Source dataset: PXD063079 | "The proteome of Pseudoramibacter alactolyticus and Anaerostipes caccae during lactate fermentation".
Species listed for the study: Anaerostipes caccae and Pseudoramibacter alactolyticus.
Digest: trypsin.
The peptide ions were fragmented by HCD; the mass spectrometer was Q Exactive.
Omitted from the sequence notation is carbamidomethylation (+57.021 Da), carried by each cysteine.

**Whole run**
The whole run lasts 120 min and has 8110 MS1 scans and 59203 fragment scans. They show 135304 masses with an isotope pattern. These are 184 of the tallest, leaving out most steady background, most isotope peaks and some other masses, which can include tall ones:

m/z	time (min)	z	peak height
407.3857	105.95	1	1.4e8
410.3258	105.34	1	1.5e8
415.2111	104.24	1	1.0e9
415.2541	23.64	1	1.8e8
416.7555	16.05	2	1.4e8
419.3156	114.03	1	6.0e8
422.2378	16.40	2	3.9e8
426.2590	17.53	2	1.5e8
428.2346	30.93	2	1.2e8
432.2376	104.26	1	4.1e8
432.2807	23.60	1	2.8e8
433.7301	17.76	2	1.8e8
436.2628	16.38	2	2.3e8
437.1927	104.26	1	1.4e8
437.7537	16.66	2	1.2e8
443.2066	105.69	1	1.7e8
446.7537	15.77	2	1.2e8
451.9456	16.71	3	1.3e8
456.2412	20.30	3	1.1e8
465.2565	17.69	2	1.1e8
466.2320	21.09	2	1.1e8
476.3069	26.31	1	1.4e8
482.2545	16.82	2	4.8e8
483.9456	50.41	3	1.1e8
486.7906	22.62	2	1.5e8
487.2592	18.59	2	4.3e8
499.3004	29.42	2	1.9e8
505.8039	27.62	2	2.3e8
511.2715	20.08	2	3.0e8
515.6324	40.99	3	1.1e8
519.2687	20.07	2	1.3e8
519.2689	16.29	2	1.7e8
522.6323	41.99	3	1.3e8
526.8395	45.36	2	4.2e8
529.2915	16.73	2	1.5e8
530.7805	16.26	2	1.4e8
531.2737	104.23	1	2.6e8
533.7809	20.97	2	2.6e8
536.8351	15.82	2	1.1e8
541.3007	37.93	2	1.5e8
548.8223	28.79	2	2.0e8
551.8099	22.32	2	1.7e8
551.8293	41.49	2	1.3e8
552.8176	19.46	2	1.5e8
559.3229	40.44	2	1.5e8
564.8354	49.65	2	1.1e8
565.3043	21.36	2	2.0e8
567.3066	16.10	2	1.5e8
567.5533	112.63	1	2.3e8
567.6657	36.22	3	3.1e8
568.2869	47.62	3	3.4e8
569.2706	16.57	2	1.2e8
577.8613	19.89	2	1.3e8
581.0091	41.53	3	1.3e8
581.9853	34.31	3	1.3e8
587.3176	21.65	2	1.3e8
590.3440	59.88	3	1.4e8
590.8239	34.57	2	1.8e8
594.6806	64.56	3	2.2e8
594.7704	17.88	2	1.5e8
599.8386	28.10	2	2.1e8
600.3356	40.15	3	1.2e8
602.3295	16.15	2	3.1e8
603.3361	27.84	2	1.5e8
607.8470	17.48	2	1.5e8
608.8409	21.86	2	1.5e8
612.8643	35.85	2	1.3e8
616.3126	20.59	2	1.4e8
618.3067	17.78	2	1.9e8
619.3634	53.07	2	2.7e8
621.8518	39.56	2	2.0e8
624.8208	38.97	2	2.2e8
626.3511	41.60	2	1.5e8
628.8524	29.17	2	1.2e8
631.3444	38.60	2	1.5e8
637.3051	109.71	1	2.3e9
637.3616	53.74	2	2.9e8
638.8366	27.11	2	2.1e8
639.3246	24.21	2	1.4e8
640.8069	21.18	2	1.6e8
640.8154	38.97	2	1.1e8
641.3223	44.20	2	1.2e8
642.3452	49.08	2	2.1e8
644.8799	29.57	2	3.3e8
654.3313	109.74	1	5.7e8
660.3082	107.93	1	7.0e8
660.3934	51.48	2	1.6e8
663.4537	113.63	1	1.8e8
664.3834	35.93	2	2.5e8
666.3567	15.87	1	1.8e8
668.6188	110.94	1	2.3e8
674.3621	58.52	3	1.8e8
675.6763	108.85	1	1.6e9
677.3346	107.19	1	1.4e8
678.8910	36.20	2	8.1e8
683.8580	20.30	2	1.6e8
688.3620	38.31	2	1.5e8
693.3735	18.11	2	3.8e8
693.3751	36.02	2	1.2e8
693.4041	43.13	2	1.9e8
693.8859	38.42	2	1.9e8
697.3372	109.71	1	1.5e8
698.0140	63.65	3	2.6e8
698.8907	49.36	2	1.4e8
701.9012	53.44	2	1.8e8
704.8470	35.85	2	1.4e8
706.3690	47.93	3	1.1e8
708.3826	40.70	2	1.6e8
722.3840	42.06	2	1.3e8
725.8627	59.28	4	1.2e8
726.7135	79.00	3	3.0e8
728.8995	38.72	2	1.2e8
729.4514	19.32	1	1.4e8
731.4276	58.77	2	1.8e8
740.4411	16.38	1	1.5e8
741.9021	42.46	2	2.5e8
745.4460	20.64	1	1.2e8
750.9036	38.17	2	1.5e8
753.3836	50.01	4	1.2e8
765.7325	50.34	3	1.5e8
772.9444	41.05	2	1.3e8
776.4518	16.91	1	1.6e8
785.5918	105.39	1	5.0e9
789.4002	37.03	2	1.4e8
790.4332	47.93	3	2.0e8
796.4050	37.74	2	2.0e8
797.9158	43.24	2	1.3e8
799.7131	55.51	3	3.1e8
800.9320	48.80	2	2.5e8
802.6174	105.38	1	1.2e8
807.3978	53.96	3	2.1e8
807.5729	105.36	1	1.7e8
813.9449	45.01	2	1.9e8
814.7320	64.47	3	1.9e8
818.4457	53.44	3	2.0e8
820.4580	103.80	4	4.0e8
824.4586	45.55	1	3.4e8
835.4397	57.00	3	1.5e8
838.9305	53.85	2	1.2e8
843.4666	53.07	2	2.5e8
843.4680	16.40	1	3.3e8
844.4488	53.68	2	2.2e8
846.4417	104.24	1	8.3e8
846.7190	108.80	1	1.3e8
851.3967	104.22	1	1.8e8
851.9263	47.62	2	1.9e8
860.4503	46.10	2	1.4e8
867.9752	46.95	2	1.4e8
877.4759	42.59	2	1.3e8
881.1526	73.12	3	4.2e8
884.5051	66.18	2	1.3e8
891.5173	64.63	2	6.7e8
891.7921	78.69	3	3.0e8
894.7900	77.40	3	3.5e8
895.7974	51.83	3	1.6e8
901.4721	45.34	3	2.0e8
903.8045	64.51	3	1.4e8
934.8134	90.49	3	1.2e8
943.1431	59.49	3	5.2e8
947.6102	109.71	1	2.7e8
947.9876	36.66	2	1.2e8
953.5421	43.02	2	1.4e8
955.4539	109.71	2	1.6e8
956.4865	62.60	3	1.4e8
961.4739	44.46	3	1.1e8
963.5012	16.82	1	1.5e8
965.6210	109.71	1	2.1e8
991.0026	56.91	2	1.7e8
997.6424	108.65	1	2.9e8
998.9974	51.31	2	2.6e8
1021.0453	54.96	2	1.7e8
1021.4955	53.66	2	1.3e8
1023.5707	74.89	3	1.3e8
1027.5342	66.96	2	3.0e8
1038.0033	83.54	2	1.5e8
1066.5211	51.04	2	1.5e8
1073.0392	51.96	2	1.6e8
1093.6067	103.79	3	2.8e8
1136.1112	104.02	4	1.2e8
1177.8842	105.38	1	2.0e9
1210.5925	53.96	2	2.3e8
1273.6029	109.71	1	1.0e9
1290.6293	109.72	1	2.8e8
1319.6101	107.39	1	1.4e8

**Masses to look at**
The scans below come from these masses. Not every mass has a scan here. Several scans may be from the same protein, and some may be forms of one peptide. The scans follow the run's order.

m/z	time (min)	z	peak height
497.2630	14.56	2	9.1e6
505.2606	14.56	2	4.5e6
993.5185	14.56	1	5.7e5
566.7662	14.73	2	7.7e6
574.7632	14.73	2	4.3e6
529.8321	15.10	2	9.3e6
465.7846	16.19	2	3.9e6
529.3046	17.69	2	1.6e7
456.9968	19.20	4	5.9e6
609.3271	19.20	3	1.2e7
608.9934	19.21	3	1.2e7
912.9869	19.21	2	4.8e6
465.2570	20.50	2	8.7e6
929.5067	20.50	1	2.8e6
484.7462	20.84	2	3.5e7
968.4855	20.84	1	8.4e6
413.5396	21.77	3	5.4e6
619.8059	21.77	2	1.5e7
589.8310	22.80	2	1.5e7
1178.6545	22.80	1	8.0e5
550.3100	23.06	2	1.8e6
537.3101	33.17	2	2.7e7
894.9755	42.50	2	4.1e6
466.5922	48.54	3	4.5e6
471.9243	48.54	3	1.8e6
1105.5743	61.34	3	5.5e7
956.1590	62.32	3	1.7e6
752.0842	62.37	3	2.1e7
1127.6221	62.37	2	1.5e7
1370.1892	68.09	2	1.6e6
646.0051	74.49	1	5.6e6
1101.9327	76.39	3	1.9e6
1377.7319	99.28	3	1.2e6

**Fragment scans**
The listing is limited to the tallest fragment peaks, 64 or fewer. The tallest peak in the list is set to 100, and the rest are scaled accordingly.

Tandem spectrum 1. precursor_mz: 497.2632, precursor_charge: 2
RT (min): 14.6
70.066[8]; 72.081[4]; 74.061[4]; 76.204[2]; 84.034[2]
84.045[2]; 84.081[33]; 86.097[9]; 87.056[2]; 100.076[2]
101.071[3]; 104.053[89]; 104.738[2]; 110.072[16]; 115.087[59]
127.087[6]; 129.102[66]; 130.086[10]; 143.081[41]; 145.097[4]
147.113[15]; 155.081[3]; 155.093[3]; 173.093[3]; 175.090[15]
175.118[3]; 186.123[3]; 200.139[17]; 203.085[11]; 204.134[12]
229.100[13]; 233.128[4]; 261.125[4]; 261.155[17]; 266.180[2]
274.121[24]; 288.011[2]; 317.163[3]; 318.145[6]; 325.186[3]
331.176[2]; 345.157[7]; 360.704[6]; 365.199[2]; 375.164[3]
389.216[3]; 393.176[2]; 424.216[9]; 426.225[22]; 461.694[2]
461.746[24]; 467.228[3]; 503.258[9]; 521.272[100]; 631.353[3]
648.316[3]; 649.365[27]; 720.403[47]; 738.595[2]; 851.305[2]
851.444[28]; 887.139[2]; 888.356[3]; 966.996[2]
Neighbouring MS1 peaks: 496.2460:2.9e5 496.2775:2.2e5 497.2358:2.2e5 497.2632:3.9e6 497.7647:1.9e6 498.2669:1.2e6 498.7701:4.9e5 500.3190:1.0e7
Peptide: AAMAKPYGGK (99%)
Protein: Uncharacterized protein (HMP0721_1535, E6MHQ0)
Annotated peaks: 70.066: imm. P | 84.081: imm. K-NH3 | 104.053: imm. M | 115.087: a2 | 129.102: y1-H2O | 130.086: y1-NH3 | 143.081: b2 | 147.113: y1 | 175.090: int AM-CO | 186.123: y2-H2O | 200.139: int AK | 203.085: int AM | 204.134: y2 | 233.128: int PY-CO | 261.125: int PY | 261.155: y3 | 274.121: b3 | 317.163: a4 | 318.145: int PYG | 325.186: y6 2+ | 345.157: b4 | 360.704: y7 2+ | 375.164: int PYGG | 389.216: int KPY | 424.216: y4 | 426.225: y8 2+ | 461.746: y9 2+ | 521.272: y5 | 649.365: y6 | 720.403: y7 | 851.444: y8

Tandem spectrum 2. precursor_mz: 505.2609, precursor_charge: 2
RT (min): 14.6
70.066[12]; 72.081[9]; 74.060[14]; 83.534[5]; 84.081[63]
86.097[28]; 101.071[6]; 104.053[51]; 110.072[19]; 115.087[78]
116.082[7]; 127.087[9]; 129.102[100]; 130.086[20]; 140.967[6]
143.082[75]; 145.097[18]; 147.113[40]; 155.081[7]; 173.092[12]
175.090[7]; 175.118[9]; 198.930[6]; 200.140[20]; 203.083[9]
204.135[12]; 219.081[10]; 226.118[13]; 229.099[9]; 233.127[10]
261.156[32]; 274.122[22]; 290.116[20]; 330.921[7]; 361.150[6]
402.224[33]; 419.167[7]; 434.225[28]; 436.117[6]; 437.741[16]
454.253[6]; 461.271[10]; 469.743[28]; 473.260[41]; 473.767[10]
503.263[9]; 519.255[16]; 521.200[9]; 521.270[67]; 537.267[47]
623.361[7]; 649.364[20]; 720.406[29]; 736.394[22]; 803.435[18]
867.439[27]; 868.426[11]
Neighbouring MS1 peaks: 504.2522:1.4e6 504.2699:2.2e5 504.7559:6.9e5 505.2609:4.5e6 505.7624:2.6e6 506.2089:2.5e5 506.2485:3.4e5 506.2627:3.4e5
Relative to scan 1, the neutral mass is about 16.00 Da heavier. The peaks in common include that scan's b2, y1, y2, y3, y5, y6 and y7. Moved by the same mass, divided by the ion's charge: that scan's b3 to 290.116, b4 to 361.150, y8 to 867.439, y8 2+ to 434.225, y9 2+ to 469.743.
Peptide: AAM(+15.99)AKPYGGK (99%)
Protein: Uncharacterized protein (HMP0721_1535, E6MHQ0)
Annotated peaks: 70.066: imm. P | 84.081: imm. K-NH3 | 104.053: imm. M | 115.087: a2 | 129.102: y1-H2O | 130.086: y1-NH3 | 143.082: b2 | 147.113: y1 | 200.140: int AK | 204.135: y2 | 219.081: int AM(+15.99) | 226.118: b3-CH4SO | 261.156: y3 | 290.116: b3 | 361.150: b4 | 402.224: y8-CH4SO 2+ | 434.225: y8 2+ | 437.741: y9-CH4SO 2+ | 469.743: y9 2+ | 473.260: p-CH4SO 2+ | 521.270: y5 | 649.364: y6 | 720.406: y7 | 803.435: y8-CH4SO | 867.439: y8

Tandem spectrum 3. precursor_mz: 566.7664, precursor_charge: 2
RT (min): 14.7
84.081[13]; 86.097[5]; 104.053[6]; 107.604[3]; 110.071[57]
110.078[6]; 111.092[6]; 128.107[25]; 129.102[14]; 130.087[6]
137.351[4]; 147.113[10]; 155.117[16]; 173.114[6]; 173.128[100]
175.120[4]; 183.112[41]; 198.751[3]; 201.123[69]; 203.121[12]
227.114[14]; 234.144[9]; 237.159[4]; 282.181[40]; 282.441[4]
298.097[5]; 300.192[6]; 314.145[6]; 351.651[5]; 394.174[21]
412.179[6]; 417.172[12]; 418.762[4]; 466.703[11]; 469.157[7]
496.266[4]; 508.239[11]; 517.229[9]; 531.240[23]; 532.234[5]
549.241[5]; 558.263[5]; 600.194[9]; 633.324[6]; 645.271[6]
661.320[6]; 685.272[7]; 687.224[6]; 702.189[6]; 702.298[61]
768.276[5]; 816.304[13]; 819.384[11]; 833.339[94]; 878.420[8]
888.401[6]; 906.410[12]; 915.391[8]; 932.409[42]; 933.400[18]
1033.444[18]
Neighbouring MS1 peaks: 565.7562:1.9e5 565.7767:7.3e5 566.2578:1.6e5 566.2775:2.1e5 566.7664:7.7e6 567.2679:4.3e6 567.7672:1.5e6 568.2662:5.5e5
Peptide: VTVMGNHCSK (99%)
Protein: Uncharacterized protein (HMP0721_1535, E6MHQ0)
Annotated peaks: 84.081: imm. K-NH3 | 104.053: imm. M | 110.071: imm. H | 129.102: y1-H2O | 130.087: y1-NH3 | 147.113: y1 | 173.128: a2 | 183.112: b2-H2O | 201.123: b2 | 234.144: y2 | 282.181: b3-H2O | 298.097: int HC | 300.192: b3 | 351.651: y6 2+ | 394.174: y3 | 417.172: y7 2+ | 466.703: y8 2+ | 469.157: int GNHC | 517.229: y9 2+ | 531.240: y4 | 645.271: y5 | 685.272: y6-NH3 | 702.298: y6 | 816.304: y7-NH3 | 833.339: y7 | 915.391: y8-NH3 | 932.409: y8 | 1033.444: y9

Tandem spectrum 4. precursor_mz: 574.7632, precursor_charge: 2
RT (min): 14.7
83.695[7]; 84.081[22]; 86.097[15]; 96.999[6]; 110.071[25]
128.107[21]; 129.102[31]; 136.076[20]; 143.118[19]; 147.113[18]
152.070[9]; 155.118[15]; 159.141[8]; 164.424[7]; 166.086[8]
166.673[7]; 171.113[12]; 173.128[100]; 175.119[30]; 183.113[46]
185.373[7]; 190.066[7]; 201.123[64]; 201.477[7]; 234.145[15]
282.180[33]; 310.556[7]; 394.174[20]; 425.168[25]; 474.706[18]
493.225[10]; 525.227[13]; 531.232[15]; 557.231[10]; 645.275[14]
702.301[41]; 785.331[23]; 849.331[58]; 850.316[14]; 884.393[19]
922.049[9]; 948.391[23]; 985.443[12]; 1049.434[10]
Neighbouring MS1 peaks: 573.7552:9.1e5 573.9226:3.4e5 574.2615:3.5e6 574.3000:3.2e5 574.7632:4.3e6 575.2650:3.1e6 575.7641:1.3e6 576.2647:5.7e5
Compared with scan 3, the neutral mass is about 15.99 Da heavier. Shared peaks include scan 3's b2, y1, y2, y3, y4, y5 and y6. Shifted by that mass, divided by the ion's charge: that scan's y7 to 849.331, y7 2+ to 425.168, y8 to 948.391, y8 2+ to 474.706, y9 to 1049.434.
Peptide: VTVM(+15.99)GNHCSK (99%)
Protein: Uncharacterized protein (HMP0721_1535, E6MHQ0)
Annotated peaks: 84.081: imm. K-NH3 | 110.071: imm. H | 129.102: y1-H2O | 147.113: y1 | 173.128: a2 | 183.113: b2-H2O | 201.123: b2 | 234.145: y2 | 282.180: b3-H2O | 394.174: y3 | 425.168: y7 2+ | 474.706: y8 2+ | 493.225: y9-CH4SO 2+ | 525.227: y9 2+ | 531.232: y4 | 645.275: y5 | 702.301: y6 | 785.331: y7-CH4SO | 849.331: y7 | 948.391: y8 | 985.443: y9-CH4SO | 1049.434: y9

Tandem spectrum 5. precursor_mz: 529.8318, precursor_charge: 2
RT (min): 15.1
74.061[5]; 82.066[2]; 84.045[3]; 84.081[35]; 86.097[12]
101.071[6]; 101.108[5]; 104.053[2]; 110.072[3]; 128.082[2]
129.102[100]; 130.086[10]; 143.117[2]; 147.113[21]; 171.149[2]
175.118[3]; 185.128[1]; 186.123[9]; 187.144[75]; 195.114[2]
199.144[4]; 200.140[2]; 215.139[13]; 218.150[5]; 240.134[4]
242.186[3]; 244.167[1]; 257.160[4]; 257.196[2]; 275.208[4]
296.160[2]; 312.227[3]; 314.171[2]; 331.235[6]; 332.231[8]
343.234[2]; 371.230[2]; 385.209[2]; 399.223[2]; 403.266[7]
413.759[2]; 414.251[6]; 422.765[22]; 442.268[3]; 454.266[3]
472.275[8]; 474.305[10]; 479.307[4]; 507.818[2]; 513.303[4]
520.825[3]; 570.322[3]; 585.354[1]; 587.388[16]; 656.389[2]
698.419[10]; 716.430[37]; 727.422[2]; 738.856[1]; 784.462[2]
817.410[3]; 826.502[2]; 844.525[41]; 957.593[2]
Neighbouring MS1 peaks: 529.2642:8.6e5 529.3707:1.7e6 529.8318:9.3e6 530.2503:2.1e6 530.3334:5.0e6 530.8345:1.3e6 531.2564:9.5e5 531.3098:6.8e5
Peptide: TLKELAAGKK (99%)
Protein: Uncharacterized protein (HMP0721_1535, E6MHQ0)
Annotated peaks: 74.061: a1 | 84.045: imm. E-H2O | 84.081: imm. K-NH3 | 86.097: imm. L/I | 101.108: imm. K | 129.102: y1-H2O | 130.086: y1-NH3 | 147.113: y1 | 185.128: int LA | 186.123: int GK | 187.144: a2 | 215.139: b2 | 242.186: int LK | 257.160: int AGK | 257.196: y2-H2O | 275.208: y2 | 296.160: int ELA-H2O | 314.171: int ELA | 332.231: y3 | 343.234: b3 | 371.230: int LKE | 385.209: int ELAA | 403.266: y4 | 413.759: y8-H2O 2+ | 414.251: y8-NH3 2+ | 422.765: y8 2+ | 442.268: int KELA | 454.266: b4-H2O | 472.275: b4 | 474.305: y5 | 479.307: y9 2+ | 520.825: p-H2O 2+ | 587.388: y6 | 698.419: y7-H2O | 716.430: y7 | 784.462: b8 | 844.525: y8

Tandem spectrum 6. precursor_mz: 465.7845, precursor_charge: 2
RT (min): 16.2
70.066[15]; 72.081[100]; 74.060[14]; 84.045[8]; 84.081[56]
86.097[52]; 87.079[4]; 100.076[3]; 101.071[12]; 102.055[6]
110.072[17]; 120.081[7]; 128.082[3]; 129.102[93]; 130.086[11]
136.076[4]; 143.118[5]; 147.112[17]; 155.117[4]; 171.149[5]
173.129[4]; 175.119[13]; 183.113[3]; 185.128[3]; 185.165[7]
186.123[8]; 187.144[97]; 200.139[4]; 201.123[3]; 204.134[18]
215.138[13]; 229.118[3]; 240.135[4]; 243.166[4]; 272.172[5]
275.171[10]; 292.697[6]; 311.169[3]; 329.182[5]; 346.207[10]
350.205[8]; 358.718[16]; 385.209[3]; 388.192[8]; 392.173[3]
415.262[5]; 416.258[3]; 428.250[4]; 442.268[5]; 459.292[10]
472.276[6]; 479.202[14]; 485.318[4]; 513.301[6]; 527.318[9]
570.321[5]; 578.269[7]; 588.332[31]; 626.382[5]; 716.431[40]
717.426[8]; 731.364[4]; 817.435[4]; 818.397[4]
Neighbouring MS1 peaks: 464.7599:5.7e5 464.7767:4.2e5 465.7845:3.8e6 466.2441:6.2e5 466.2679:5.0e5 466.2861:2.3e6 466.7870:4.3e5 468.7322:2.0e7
Relative to scan 5, this peptide measures about 128.09 Da lighter. Shared peaks include scan 5's b2, b4 and y1. Shifted by that mass: scan 5's y3 to 204.134 (y2 here), y4 to 275.171 (y3 here), y5 to 346.207 (y4 here), y6 to 459.292 (y5 here), y7 to 588.332 (y6 here).
Peptide: TLKELAAGK (99%)
Protein: Uncharacterized protein (HMP0721_1535, E6MHQ0)
Annotated peaks: 74.060: a1 | 84.045: imm. E-H2O | 84.081: imm. K-NH3 | 86.097: imm. L/I | 102.055: imm. E | 129.102: y1-H2O | 130.086: y1-NH3 | 147.112: y1 | 185.128: int LA | 186.123: y2-H2O | 187.144: a2 | 204.134: y2 | 215.138: b2 | 275.171: y3 | 329.182: y4-NH3 | 346.207: y4 | 350.205: y7-NH3 2+ | 358.718: y7 2+ | 385.209: int ELAA | 415.262: y8 2+ | 442.268: y5-NH3 | 459.292: y5 | 472.276: b4 | 570.321: y6-H2O | 588.332: y6 | 716.431: y7

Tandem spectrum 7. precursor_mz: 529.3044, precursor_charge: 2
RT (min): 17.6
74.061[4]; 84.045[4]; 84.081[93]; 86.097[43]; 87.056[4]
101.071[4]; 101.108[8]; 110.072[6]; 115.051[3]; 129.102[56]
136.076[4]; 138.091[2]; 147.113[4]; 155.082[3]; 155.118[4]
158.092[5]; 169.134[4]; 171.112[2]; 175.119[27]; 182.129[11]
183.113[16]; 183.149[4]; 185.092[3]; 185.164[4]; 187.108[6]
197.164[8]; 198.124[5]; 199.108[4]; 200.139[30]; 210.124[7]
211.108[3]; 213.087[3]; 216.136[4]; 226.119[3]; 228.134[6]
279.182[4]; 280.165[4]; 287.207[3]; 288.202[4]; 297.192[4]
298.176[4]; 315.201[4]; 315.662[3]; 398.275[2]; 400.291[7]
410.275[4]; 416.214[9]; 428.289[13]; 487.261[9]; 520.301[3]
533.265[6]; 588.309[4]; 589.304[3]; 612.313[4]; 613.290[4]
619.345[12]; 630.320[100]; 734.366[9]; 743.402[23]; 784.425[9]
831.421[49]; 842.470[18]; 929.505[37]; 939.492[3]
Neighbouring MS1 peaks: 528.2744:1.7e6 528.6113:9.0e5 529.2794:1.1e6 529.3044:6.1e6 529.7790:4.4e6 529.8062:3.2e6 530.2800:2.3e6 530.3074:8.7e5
Peptide: KSVLPGVSDR (99%)
Protein: Uncharacterized protein (HMP0721_1535, E6MHQ0)
Annotated peaks: 84.081: imm. K-NH3 | 86.097: imm. L/I | 101.108: a1 | 155.082: int PG | 158.092: y1-NH3 | 175.119: y1 | 187.108: int SV | 198.124: b2-H2O | 199.108: b2-NH3 | 216.136: b2 | 287.207: a3 | 297.192: b3-H2O | 298.176: b3-NH3 | 315.201: b3 | 315.662: y6 2+ | 400.291: a4 | 410.275: b4-H2O | 428.289: b4 | 520.301: p-H2O 2+ | 533.265: y5 | 612.313: y6-H2O | 613.290: y6-NH3 | 630.320: y6 | 743.402: y7 | 842.470: y8 | 929.505: y9

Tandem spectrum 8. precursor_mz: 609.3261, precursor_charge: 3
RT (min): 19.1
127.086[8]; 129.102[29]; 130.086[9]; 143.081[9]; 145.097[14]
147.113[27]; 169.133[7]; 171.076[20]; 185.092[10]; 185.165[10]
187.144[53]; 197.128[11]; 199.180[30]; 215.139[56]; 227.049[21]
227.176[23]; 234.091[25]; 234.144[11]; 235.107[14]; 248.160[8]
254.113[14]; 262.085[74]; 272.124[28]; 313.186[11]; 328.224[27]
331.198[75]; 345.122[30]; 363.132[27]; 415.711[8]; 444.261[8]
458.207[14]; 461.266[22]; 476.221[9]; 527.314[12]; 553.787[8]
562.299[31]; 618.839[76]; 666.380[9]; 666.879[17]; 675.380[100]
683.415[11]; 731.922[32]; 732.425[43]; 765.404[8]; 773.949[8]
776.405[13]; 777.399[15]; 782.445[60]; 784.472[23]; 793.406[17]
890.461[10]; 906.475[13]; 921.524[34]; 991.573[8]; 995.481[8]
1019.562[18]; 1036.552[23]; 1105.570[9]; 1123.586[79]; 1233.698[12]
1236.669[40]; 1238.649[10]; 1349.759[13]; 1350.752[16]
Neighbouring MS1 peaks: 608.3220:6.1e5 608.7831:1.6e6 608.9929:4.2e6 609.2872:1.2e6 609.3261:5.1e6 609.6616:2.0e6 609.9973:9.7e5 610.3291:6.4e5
Peptide: TCTIIISDHTRPVPSK via the M+1 peak (99%)
Protein: Uncharacterized protein (HMP0721_1535, E6MHQ0)
Annotated peaks: 129.102: y1-H2O | 130.086: y1-NH3 | 147.113: y1 | 169.133: int PV-CO | 185.092: int PS | 187.144: int TI-CO | 197.128: int PV | 199.180: int II-CO | 215.139: int TI | 227.176: int II | 234.091: a2 | 234.144: y2 | 262.085: b2 | 313.186: y3-H2O | 328.224: int TII | 331.198: y3 | 345.122: b3-H2O | 363.132: b3 | 458.207: b4-H2O | 461.266: y8 2+ | 476.221: b4 | 527.314: y5 | 553.787: y10-NH3 2+ | 562.299: y10 2+ | 618.839: y11 2+ | 675.380: y12 2+ | 683.415: y6 | 731.922: y13 2+ | 732.425: y13 2+ isotope | 782.445: y14 2+ | 784.472: y7 | 921.524: y8 | 1036.552: y9 | 1105.570: y10-H2O | 1123.586: y10 | 1236.669: y11 | 1349.759: y12 | 1350.752: y12 isotope

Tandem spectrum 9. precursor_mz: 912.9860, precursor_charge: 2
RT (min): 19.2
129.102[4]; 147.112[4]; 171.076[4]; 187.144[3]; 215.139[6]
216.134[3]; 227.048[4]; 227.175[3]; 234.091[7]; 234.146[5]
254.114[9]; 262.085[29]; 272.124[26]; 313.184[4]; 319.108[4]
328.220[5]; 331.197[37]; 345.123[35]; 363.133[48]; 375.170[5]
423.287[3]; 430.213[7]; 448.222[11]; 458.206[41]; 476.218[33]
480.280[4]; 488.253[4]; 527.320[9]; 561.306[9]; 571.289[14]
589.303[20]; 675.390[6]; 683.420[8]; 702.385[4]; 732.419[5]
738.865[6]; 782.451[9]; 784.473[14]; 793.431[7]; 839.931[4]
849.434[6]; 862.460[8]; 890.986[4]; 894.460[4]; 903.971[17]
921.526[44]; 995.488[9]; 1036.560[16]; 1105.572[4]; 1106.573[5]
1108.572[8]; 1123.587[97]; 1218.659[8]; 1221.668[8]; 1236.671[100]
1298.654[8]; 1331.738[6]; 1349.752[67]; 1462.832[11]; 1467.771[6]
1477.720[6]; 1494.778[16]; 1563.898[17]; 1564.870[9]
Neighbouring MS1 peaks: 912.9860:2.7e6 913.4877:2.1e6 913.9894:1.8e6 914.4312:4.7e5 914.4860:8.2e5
Peptide: TCTIIISDHTRPVPSK (99%)
Protein: Uncharacterized protein (HMP0721_1535, E6MHQ0)
Annotated peaks: 129.102: y1-H2O | 147.112: y1 | 187.144: int TI-CO | 215.139: int TI | 216.134: y2-H2O | 227.175: int II | 234.091: a2 | 234.146: y2 | 262.085: b2 | 313.184: y3-H2O | 331.197: y3 | 345.123: b3-H2O | 363.133: b3 | 375.170: int CTI | 448.222: a4 | 458.206: b4-H2O | 476.218: b4 | 488.253: int CTII | 527.320: y5 | 561.306: a5 | 571.289: b5-H2O | 589.303: b5 | 675.390: y12 2+ | 683.420: y6 | 702.385: b6 | 782.451: y14 2+ | 784.473: y7 | 839.931: b15 2+ | 862.460: y15 2+ | 903.971: p-H2O 2+ | 921.526: y8 | 1036.560: y9 | 1105.572: y10-H2O | 1106.573: y10-NH3 | 1123.587: y10 | 1218.659: y11-H2O | 1236.671: y11 | 1298.654: b11 | 1331.738: y12-H2O | 1349.752: y12 | 1462.832: y13 | 1494.778: b13 | 1563.898: y14

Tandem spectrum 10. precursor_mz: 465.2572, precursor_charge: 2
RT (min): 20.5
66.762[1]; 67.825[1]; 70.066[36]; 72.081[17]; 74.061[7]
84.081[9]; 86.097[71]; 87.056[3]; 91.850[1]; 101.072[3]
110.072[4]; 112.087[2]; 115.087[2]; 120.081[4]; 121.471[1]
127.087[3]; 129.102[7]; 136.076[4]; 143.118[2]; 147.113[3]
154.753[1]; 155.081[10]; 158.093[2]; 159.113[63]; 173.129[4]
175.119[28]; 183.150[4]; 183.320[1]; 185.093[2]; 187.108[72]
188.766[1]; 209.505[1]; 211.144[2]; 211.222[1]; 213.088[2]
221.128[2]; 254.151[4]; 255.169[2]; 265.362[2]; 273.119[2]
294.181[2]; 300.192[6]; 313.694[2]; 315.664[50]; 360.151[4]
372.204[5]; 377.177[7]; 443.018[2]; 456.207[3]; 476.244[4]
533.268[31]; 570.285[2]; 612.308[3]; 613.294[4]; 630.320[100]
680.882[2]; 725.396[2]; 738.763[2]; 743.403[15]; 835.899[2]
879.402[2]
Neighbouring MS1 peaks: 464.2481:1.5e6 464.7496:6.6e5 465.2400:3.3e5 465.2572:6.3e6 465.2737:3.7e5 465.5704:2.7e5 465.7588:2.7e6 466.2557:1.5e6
Against scan 7, this peptide measures about 128.09 Da lighter. Recurring here: that scan's y1, y5, y6, y6 2+ and y7. Shifted by that mass: that scan's b3 to 187.108 (b2 here), b4 to 300.192 (b3 here).
Peptide: SVLPGVSDR (99%)
Protein: Uncharacterized protein (HMP0721_1535, E6MHQ0)
Annotated peaks: 70.066: imm. P | 72.081: imm. V | 86.097: imm. L/I | 112.087: imm. R-NH3 | 127.087: int PG-CO | 155.081: int PG | 158.093: y1-NH3 | 159.113: a2 | 175.119: y1 | 183.150: int LP-CO | 187.108: b2 | 211.144: int LP | 254.151: int PGV | 273.119: y2-NH3 | 300.192: b3 | 315.664: y6 2+ | 360.151: y3-NH3 | 372.204: y7 2+ | 377.177: y3 | 456.207: int PGVSD | 476.244: y4 | 533.268: y5 | 612.308: y6-H2O | 613.294: y6-NH3 | 630.320: y6 | 725.396: y7-H2O | 743.403: y7

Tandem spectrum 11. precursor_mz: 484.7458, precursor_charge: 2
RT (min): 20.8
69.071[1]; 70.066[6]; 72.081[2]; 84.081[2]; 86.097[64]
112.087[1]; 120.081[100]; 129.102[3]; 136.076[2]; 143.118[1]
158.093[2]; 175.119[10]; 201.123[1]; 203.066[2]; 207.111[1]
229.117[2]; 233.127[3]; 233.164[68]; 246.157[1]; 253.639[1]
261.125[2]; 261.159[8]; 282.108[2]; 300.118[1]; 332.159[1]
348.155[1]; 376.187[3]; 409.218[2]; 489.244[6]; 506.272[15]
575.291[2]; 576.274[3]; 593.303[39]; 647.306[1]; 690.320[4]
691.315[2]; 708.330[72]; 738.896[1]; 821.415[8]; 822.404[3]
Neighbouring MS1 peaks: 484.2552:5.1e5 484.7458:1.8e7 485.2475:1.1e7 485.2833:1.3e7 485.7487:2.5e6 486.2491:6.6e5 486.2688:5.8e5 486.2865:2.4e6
Peptide: FIDSPYAR (99%)
Protein: Uncharacterized protein (HMP0721_1535, E6MHQ0)
Annotated peaks: 70.066: imm. P | 86.097: imm. L/I | 112.087: imm. R-NH3 | 120.081: imm. F | 136.076: imm. Y | 158.093: y1-NH3 | 175.119: y1 | 201.123: int ID-CO | 203.066: int DS | 229.117: int ID | 233.127: int PY-CO | 233.164: a2 | 246.157: y2 | 253.639: y4 2+ | 261.125: int PY | 261.159: b2 | 282.108: int DSP-H2O | 300.118: int DSP | 332.159: int PYA | 348.155: int SPY | 376.187: b3 | 409.218: y3 | 489.244: y4-NH3 | 506.272: y4 | 575.291: y5-H2O | 576.274: y5-NH3 | 593.303: y5 | 690.320: y6-H2O | 708.330: y6 | 821.415: y7

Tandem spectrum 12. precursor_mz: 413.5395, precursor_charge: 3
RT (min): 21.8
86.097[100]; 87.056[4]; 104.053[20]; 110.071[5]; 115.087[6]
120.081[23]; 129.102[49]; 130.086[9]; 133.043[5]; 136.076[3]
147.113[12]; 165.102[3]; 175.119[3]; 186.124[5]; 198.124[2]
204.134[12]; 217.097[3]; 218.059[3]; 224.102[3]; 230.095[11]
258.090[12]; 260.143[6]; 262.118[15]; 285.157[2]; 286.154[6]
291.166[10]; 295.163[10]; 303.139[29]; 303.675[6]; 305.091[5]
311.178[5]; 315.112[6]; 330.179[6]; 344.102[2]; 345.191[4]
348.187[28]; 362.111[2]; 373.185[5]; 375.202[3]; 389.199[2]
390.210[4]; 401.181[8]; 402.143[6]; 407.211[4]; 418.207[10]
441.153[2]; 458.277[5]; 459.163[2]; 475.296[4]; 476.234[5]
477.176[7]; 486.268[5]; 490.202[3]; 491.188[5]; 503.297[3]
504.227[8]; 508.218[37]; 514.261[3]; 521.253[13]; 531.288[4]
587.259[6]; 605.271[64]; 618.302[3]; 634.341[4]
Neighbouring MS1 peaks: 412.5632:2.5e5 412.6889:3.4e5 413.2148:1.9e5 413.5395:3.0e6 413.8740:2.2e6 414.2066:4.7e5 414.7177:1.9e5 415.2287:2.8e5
Peptide: MKFNIPCGSGK (99%)
Protein: Uncharacterized protein (HMP0721_1535, E6MHQ0)
Annotated peaks: 86.097: imm. L/I | 87.056: imm. N | 104.053: imm. M | 120.081: imm. F | 129.102: y1-H2O | 130.086: y1-NH3 | 133.043: imm. C(cam) | 147.113: y1 | 186.124: y2-H2O | 204.134: y2 | 218.059: int CG | 230.095: int PC-CO | 258.090: int PC | 260.143: b2 | 262.118: int FN | 291.166: y3 | 303.139: y6 2+ | 305.091: int CGS | 315.112: int PCG | 330.179: y4-H2O | 348.187: y4 | 362.111: int CGSG | 375.202: int FNI | 389.199: b3-H2O | 390.210: int KFN | 402.143: int PCGS | 407.211: b3 | 459.163: int PCGSG | 490.202: y5-H2O | 491.188: y5-NH3 | 503.297: int KFNI | 504.227: b4-NH3 | 508.218: y5 | 521.253: b4 | 587.259: y6-H2O | 605.271: y6 | 634.341: b5

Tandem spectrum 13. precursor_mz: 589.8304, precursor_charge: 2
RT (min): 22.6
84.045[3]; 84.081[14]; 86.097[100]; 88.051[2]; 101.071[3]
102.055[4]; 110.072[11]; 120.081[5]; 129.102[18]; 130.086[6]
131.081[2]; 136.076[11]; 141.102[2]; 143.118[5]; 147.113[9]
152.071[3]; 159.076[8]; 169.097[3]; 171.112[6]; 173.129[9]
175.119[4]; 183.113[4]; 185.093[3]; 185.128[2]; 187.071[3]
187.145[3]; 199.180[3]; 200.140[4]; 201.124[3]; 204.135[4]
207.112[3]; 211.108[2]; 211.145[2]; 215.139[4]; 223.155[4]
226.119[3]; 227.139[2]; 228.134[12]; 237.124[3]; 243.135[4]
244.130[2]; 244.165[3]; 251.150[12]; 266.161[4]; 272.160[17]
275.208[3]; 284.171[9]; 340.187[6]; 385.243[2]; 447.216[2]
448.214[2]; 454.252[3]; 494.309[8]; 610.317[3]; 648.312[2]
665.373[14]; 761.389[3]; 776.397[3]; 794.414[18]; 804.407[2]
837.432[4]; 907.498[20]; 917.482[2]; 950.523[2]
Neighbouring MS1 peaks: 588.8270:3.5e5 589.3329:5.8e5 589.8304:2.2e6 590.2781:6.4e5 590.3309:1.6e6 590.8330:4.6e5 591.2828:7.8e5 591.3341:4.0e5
Peptide: TGILEGNPLHK (99%)
Protein: Uncharacterized protein (HMP0721_1535, E6MHQ0)
Annotated peaks: 84.045: imm. E-H2O | 84.081: imm. K-NH3 | 86.097: imm. L/I | 102.055: imm. E | 110.072: imm. H | 129.102: y1-H2O | 130.086: y1-NH3 | 131.081: a2 | 143.118: int GI-CO | 147.113: y1 | 159.076: b2 | 171.112: int GI | 187.071: int EG | 211.145: int PL | 215.139: int LE-CO | 223.155: int LH-CO | 243.135: int LE | 244.165: a3 | 251.150: int LH | 266.161: y2-H2O | 272.160: b3 | 284.171: y2 | 385.243: b4 | 454.252: y8 2+ | 494.309: y4 | 665.373: y6 | 776.397: y7-H2O | 794.414: y7 | 907.498: y8

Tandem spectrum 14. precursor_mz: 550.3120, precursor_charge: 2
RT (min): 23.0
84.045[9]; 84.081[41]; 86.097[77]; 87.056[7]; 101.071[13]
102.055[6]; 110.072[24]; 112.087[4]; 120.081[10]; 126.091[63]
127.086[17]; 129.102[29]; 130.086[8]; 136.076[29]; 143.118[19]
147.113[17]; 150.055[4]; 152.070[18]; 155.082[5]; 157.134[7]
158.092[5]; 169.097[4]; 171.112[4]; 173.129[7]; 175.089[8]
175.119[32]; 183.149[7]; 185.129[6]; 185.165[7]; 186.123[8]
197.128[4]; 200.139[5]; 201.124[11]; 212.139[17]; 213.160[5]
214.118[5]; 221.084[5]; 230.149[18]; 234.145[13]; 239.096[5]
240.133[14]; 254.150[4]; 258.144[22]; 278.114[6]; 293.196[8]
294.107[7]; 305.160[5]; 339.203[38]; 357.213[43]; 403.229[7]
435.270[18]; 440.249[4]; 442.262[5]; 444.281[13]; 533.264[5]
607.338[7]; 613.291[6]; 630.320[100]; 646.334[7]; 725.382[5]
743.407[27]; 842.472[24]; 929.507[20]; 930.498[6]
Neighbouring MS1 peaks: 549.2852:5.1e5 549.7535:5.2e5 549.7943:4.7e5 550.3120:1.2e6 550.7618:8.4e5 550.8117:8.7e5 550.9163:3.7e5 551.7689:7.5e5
Against scan 7, this peptide measures about 42.02 Da heavier. Shared peaks include that scan's y1, y5, y6, y7, y8 and y9. Moved by the same mass: scan 7's b2 to 258.144, b3 to 357.213.
Peptide: K(+42.01)SVLPGVSDR (95%)
Protein: Uncharacterized protein (HMP0721_1535, E6MHQ0)
Annotated peaks: 86.097: imm. L/I | 112.087: imm. R-NH3 | 126.091: imm. K(ac)-NH3 | 127.086: int PG-CO | 143.118: a1 | 155.082: int PG | 158.092: y1-NH3 | 175.119: y1 | 185.165: int VL-CO | 213.160: int VL | 230.149: a2 | 240.133: b2-H2O | 254.150: int PGV | 258.144: b2 | 339.203: b3-H2O | 357.213: b3 | 533.264: y5 | 613.291: y6-NH3 | 630.320: y6 | 743.407: y7 | 842.472: y8 | 929.507: y9

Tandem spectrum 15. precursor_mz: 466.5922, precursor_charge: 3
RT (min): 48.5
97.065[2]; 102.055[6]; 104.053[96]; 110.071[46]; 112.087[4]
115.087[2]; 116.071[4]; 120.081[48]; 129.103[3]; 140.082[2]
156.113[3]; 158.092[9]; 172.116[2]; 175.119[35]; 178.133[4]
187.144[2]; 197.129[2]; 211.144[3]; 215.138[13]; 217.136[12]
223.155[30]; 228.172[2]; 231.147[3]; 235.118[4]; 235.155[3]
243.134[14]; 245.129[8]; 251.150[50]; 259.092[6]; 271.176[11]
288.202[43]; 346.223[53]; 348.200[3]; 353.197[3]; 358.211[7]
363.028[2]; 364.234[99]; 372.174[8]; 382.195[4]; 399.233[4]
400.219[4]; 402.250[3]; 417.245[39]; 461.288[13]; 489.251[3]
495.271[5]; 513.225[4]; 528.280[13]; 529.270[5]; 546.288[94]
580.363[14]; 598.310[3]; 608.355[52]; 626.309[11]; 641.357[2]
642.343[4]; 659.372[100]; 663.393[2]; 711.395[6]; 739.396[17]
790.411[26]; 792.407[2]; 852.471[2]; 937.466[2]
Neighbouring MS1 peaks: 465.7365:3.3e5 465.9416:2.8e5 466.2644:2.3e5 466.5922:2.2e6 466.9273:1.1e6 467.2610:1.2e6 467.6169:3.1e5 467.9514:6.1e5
Peptide: HIIPFMLEELR (99%)
Protein: Uncharacterized protein (HMP0721_1535, E6MHQ0)
Annotated peaks: 102.055: imm. E | 104.053: imm. M | 110.071: imm. H | 112.087: imm. R-NH3 | 120.081: imm. F | 158.092: y1-NH3 | 175.119: y1 | 211.144: int IP | 215.138: int LE-CO | 223.155: a2 | 231.147: b4 2+ | 243.134: int LE | 245.129: int PF | 251.150: b2 | 259.092: int EE | 271.176: y2-NH3 | 288.202: y2 | 346.223: b3-H2O | 358.211: int IPF | 364.234: b3 | 372.174: int LEE | 399.233: y3-H2O | 400.219: y3-NH3 | 417.245: y3 | 461.288: b4 | 489.251: int IPFM | 528.280: y4-H2O | 546.288: y4 | 580.363: a5 | 608.355: b5 | 641.357: y5-H2O | 642.343: y5-NH3 | 659.372: y5 | 711.395: a6 | 739.396: b6 | 790.411: y6 | 852.471: b7

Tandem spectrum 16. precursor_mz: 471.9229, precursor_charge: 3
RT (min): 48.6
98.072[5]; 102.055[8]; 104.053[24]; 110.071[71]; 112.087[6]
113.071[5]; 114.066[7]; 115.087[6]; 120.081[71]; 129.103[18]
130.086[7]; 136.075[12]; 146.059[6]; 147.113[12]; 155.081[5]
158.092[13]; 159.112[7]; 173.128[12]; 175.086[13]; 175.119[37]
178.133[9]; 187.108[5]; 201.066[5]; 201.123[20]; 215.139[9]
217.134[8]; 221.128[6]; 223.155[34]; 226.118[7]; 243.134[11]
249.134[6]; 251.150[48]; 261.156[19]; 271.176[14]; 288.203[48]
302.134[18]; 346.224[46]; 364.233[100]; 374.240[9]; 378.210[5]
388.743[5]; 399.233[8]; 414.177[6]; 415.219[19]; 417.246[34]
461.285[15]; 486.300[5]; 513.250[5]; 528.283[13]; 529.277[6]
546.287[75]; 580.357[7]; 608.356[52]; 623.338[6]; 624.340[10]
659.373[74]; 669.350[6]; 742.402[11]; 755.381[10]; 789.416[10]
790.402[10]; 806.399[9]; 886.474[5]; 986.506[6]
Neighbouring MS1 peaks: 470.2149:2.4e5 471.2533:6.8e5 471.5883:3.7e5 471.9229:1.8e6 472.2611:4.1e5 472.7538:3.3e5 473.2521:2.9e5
Against scan 15, this peptide measures about 15.99 Da heavier. Shared peaks include scan 15's b3, b4, b5, y1, y2, y3, y4 and y5. Shifted by that mass: scan 15's b6 to 755.381, y6 to 806.399.
Peptide: HIIPFM(+15.99)LEELR (99%)
Protein: Uncharacterized protein (HMP0721_1535, E6MHQ0)
Annotated peaks: 102.055: imm. E | 104.053: imm. M | 110.071: imm. H | 112.087: imm. R-NH3 | 120.081: imm. F | 158.092: y1-NH3 | 175.119: y1 | 215.139: int LE-CO | 223.155: a2 | 243.134: int LE | 251.150: b2 | 271.176: y2-NH3 | 288.203: y2 | 346.224: b3-H2O | 364.233: b3 | 399.233: y3-H2O | 417.246: y3 | 461.285: b4 | 528.283: y4-H2O | 546.287: y4 | 580.357: a5 | 608.356: b5 | 659.373: y5 | 755.381: b6 | 806.399: y6

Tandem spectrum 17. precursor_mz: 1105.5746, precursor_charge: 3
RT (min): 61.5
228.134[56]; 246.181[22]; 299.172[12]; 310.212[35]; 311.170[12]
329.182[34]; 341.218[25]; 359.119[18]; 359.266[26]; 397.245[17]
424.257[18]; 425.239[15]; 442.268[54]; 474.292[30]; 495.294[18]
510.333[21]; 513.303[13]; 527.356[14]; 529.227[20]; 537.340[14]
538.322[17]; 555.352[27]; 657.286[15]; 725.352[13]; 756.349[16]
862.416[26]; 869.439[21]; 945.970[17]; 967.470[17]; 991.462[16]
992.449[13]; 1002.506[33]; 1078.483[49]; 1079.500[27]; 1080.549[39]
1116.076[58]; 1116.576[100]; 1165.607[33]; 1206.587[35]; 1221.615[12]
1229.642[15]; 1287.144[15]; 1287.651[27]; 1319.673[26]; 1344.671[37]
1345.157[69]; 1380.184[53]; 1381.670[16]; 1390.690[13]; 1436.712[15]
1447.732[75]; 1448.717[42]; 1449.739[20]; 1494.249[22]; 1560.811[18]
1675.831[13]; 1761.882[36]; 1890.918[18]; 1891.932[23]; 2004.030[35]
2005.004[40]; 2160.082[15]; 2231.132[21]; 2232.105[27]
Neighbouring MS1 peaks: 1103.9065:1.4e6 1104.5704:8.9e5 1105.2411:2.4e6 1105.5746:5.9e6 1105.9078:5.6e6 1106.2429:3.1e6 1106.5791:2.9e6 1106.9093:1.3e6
Peptide: LTLNLADDQVAGVLESNIGALKSEGSEDDIVK via the M+1 peak (98%)
Protein: Uncharacterized protein (HMP0721_1535, E6MHQ0)
Annotated peaks: 228.134: int LN | 246.181: y2 | 299.172: int NLA | 310.212: b3-H2O | 311.170: int TLN-H2O | 329.182: int TLN | 341.218: int LNL | 359.119: int DDQ | 359.266: y3 | 424.257: b4-H2O | 425.239: b4-NH3 | 442.268: b4 | 474.292: y4 | 527.356: a5 | 537.340: b5-H2O | 538.322: b5-NH3 | 555.352: b5 | 862.416: y8 | 945.970: y18 2+ | 967.470: b9-NH3 | 991.462: y9 | 1002.506: y19 2+ | 1078.483: y10 | 1080.549: y21 2+ | 1116.076: y22 2+ | 1116.576: y22 2+ isotope | 1165.607: y23 2+ | 1206.587: y11 | 1229.642: y24 2+ | 1287.144: y25 2+ | 1287.651: y25 2+ isotope | 1319.673: y12 | 1344.671: y26 2+ | 1380.184: y27 2+ | 1390.690: y13 | 1436.712: y28 2+ | 1447.732: y14 | 1560.811: y15 | 1761.882: y17 | 1890.918: y18 | 1891.932: y18 isotope | 2004.030: y19 | 2160.082: y21 | 2231.132: y22

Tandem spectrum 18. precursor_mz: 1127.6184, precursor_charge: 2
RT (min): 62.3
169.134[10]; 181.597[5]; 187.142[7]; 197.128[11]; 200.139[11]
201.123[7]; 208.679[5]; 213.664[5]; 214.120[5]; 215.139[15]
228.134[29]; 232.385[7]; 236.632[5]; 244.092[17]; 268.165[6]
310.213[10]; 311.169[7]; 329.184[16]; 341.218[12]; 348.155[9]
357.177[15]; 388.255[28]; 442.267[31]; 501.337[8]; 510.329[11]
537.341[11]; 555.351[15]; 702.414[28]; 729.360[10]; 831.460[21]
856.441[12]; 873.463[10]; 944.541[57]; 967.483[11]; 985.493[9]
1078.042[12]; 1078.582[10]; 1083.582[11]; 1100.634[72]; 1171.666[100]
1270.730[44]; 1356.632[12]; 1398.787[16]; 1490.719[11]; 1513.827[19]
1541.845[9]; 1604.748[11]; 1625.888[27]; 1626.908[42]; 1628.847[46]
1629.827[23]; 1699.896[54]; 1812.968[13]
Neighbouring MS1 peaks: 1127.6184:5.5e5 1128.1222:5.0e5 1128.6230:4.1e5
Peptide: LTLNLADDQVAGVLESNIGALK (99%)
Protein: Uncharacterized protein (HMP0721_1535, E6MHQ0)
Annotated peaks: 187.142: a2 | 197.128: b2-H2O | 200.139: int LN-CO | 215.139: b2 | 228.134: int LN | 244.092: int DQ | 310.213: b3-H2O | 329.184: int TLN | 341.218: int LNL | 388.255: y4 | 442.267: b4 | 501.337: y5 | 537.341: b5-H2O | 555.351: b5 | 702.414: y7 | 831.460: y8 | 856.441: b8 | 944.541: y9 | 967.483: b9-NH3 | 1083.582: b10 | 1100.634: y11 | 1171.666: y12 | 1270.730: y13 | 1398.787: y14 | 1513.827: y15 | 1628.847: y16 | 1699.896: y17 | 1812.968: y18

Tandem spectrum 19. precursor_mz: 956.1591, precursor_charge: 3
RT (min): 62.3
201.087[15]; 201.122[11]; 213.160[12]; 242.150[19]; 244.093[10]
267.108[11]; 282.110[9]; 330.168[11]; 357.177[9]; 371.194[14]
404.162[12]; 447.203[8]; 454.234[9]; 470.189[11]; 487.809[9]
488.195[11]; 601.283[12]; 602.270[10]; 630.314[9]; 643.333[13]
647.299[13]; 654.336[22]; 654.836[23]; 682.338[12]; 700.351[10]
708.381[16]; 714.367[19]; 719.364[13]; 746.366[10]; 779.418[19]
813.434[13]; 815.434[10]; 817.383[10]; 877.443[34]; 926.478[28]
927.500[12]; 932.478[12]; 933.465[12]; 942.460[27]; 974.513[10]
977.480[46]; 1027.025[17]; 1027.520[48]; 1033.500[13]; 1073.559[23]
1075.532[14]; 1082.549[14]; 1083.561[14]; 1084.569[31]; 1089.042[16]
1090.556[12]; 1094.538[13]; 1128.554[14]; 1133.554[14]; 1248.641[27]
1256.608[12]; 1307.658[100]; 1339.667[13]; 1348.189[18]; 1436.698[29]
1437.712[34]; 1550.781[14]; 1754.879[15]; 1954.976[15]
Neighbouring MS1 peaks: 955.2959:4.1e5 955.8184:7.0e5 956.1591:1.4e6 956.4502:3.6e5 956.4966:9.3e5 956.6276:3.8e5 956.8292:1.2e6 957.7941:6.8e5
Peptide: VAAETDLLVAEGFIEPHFFAGFSGGRK via the M+1 peak (99%)
Protein: Uncharacterized protein (HMP0721_1535, E6MHQ0)
Annotated peaks: 201.087: int AE | 213.160: int LV | 242.150: b3 | 330.168: int TDL | 357.177: int VAEG | 371.194: b4 | 454.234: b5-H2O | 654.336: y12 2+ | 654.836: y12 2+ isotope | 682.338: b7-H2O | 700.351: b7 | 708.381: y7 | 779.418: y8 | 813.434: b8 | 877.443: y16 2+ | 926.478: y9 | 933.465: y17-NH3 2+ | 977.480: y18 2+ | 1027.025: y19 2+ | 1027.520: y19 2+ isotope | 1073.559: y10 | 1083.561: y20 2+ | 1307.658: y12 | 1339.667: y25-NH3 2+ | 1348.189: y25 2+ | 1436.698: y13 | 1437.712: y13 isotope

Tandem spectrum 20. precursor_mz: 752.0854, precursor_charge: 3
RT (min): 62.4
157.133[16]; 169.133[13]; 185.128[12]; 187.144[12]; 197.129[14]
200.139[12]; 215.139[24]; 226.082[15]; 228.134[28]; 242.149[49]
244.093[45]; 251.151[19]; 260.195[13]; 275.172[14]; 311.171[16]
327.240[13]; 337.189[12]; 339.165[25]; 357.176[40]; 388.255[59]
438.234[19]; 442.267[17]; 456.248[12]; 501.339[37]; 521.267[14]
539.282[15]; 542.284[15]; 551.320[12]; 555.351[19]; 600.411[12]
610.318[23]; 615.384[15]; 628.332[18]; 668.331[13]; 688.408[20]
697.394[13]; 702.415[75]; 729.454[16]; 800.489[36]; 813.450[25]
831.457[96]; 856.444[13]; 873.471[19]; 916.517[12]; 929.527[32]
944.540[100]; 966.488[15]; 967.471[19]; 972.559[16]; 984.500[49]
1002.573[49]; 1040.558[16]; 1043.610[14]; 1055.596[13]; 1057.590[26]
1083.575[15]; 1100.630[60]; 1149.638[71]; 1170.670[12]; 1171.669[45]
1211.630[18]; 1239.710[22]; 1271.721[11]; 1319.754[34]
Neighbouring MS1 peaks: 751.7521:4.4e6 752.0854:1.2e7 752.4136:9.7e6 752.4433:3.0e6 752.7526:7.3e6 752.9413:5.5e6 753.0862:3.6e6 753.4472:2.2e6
Same neutral mass as scan 18, at another charge and at about the same time. Recurring here: that scan's b10, y4, y5, y7, y8, y9, y11 and y12.
Peptide: LTLNLADDQVAGVLESNIGALK (99%)
Protein: Uncharacterized protein (HMP0721_1535, E6MHQ0)
Annotated peaks: 157.133: int LA-CO | 185.128: int LA | 187.144: a2 | 197.129: b2-H2O | 200.139: int LN-CO | 215.139: b2 | 228.134: int LN | 242.149: int IGA | 244.093: int DQ | 260.195: y2 | 388.255: y4 | 442.267: b4 | 501.339: y5 | 555.351: b5 | 615.384: y6 | 702.415: y7 | 813.450: y8-H2O | 831.457: y8 | 856.444: b8 | 944.540: y9 | 966.488: b9-H2O | 967.471: b9-NH3 | 984.500: b9 | 1043.610: y10 | 1083.575: b10 | 1100.630: y11 | 1171.669: y12 | 1211.630: b12

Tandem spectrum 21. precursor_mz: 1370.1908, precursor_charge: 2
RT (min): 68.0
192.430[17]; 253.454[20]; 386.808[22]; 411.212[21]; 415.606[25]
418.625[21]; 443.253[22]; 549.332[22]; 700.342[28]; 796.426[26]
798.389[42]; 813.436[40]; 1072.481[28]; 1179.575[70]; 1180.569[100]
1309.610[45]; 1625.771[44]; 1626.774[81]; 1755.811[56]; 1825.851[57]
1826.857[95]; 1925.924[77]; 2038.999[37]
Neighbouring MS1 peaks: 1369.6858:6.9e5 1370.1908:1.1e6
Peptide: VAAETDLLVAEGFIEPHFFAGFSGGR via the M+2 peak (60%)
Protein: Uncharacterized protein (HMP0721_1535, E6MHQ0), if the peptide is right
Annotated peaks: 700.342: b7 | 798.389: y8 | 813.436: b8 | 1179.575: y11 | 1180.569: y11 isotope | 1625.771: y15 | 1626.774: y15 isotope | 1825.851: y17 | 1826.857: y17 isotope

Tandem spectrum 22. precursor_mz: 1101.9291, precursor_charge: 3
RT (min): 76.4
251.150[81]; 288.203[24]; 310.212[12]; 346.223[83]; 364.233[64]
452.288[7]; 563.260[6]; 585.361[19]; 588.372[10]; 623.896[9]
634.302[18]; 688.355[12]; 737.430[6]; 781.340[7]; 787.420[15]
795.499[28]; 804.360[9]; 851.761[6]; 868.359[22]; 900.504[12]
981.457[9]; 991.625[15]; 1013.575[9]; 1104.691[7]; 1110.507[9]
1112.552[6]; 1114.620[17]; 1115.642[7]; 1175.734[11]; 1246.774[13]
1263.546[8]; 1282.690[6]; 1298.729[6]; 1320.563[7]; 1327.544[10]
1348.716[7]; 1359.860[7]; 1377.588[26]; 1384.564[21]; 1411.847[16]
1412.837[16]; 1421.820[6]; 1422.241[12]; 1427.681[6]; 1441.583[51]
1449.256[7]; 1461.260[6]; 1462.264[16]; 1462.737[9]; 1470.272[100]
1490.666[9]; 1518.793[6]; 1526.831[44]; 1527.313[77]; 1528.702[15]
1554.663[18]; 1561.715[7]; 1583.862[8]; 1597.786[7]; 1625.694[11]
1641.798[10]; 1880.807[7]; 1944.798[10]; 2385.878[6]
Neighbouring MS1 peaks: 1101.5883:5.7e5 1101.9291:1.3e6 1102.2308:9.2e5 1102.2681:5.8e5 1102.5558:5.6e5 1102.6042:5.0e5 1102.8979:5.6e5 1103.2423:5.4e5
Peptide: HIIPFMLEELREGNPDIAITLLVATGFHR via the M+1 peak (90%)
Protein: Uncharacterized protein (HMP0721_1535, E6MHQ0)
Annotated peaks: 251.150: b2 | 346.223: b3-H2O | 364.233: b3 | 688.355: y6 | 787.420: y7 | 900.504: y8 | 1013.575: y9 | 1114.620: y10 | 1282.690: y23 2+ | 1411.847: y13 | 1461.260: y26-H2O 2+ | 1470.272: y26 2+ | 1526.831: y27 2+

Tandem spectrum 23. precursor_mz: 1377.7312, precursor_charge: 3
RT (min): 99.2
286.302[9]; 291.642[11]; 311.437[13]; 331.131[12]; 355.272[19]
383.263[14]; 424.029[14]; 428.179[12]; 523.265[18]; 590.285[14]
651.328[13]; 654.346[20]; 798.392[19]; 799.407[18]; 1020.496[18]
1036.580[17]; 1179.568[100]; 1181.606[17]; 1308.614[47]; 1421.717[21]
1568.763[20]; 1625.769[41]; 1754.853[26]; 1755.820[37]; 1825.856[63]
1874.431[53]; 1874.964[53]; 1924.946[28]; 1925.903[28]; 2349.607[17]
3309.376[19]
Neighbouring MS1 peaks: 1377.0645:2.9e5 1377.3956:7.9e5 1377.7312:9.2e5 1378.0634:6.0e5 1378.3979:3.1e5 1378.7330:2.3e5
Peptide: IGVLPSGADLIIDKVAAETDLLVAEGFIEPHFFAGFSGGR via the M+2 peak (90%)
Protein: Uncharacterized protein (HMP0721_1535, E6MHQ0)
Annotated peaks: 355.272: a4 | 383.263: b4 | 428.179: int PSGAD | 523.265: y5 | 590.285: y11 2+ | 651.328: y7 | 798.392: y8 | 1179.568: y11 | 1308.614: y12 | 1421.717: y13 | 1568.763: y14 | 1625.769: y15 | 1754.853: y16 | 1825.856: y17 | 1924.946: y18

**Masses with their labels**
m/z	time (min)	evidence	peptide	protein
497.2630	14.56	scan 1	AAMAKPYGGK	Uncharacterized protein (E6MHQ0)
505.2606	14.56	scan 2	AAM(+15.99)AKPYGGK	Uncharacterized protein (E6MHQ0)
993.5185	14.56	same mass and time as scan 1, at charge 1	AAMAKPYGGK	Uncharacterized protein (E6MHQ0)
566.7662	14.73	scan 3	VTVMGNHCSK	Uncharacterized protein (E6MHQ0)
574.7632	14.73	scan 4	VTVM(+15.99)GNHCSK	Uncharacterized protein (E6MHQ0)
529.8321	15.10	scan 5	TLKELAAGKK	Uncharacterized protein (E6MHQ0)
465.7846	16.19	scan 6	TLKELAAGK	Uncharacterized protein (E6MHQ0)
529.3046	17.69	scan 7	KSVLPGVSDR	Uncharacterized protein (E6MHQ0)
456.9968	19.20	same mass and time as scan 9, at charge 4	TCTIIISDHTRPVPSK	Uncharacterized protein (E6MHQ0)
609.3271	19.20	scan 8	TCTIIISDHTRPVPSK via the M+1 peak	Uncharacterized protein (E6MHQ0)
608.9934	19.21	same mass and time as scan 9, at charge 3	TCTIIISDHTRPVPSK	Uncharacterized protein (E6MHQ0)
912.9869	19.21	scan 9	TCTIIISDHTRPVPSK	Uncharacterized protein (E6MHQ0)
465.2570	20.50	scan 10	SVLPGVSDR	Uncharacterized protein (E6MHQ0)
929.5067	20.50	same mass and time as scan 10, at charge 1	SVLPGVSDR	Uncharacterized protein (E6MHQ0)
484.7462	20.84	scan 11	FIDSPYAR	Uncharacterized protein (E6MHQ0)
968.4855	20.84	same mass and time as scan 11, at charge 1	FIDSPYAR	Uncharacterized protein (E6MHQ0)
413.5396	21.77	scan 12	MKFNIPCGSGK	Uncharacterized protein (E6MHQ0)
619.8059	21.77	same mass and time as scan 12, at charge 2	MKFNIPCGSGK	Uncharacterized protein (E6MHQ0)
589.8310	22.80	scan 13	TGILEGNPLHK	Uncharacterized protein (E6MHQ0)
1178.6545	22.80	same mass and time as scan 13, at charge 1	TGILEGNPLHK	Uncharacterized protein (E6MHQ0)
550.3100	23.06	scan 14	K(+42.01)SVLPGVSDR	Uncharacterized protein (E6MHQ0)
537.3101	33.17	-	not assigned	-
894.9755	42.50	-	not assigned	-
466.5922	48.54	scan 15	HIIPFMLEELR	Uncharacterized protein (E6MHQ0)
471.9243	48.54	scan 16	HIIPFM(+15.99)LEELR	Uncharacterized protein (E6MHQ0)
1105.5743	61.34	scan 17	LTLNLADDQVAGVLESNIGALKSEGSEDDIVK via the M+1 peak	Uncharacterized protein (E6MHQ0)
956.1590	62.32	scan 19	VAAETDLLVAEGFIEPHFFAGFSGGRK via the M+1 peak	Uncharacterized protein (E6MHQ0)
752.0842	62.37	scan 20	LTLNLADDQVAGVLESNIGALK	Uncharacterized protein (E6MHQ0)
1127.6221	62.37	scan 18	LTLNLADDQVAGVLESNIGALK	Uncharacterized protein (E6MHQ0)
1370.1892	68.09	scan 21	VAAETDLLVAEGFIEPHFFAGFSGGR via the M+2 peak (uncertain)	Uncharacterized protein (E6MHQ0), if the peptide is right
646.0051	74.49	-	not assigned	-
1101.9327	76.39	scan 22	HIIPFMLEELREGNPDIAITLLVATGFHR via the M+1 peak	Uncharacterized protein (E6MHQ0)
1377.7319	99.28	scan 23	IGVLPSGADLIIDKVAAETDLLVAEGFIEPHFFAGFSGGR via the M+2 peak	Uncharacterized protein (E6MHQ0)

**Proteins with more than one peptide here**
- Scans 1, 2, 3, 4, 5, 6, 7, 8, 9, 10, 11, 12, 13, 14, 15, 16, 17, 18, 19, 20, 22 and 23: 16 peptides of Uncharacterized protein (HMP0721_1535, E6MHQ0). These scans cover residues 1-108 and 143-221 of its 426 residues. Scan 21 may belong here too.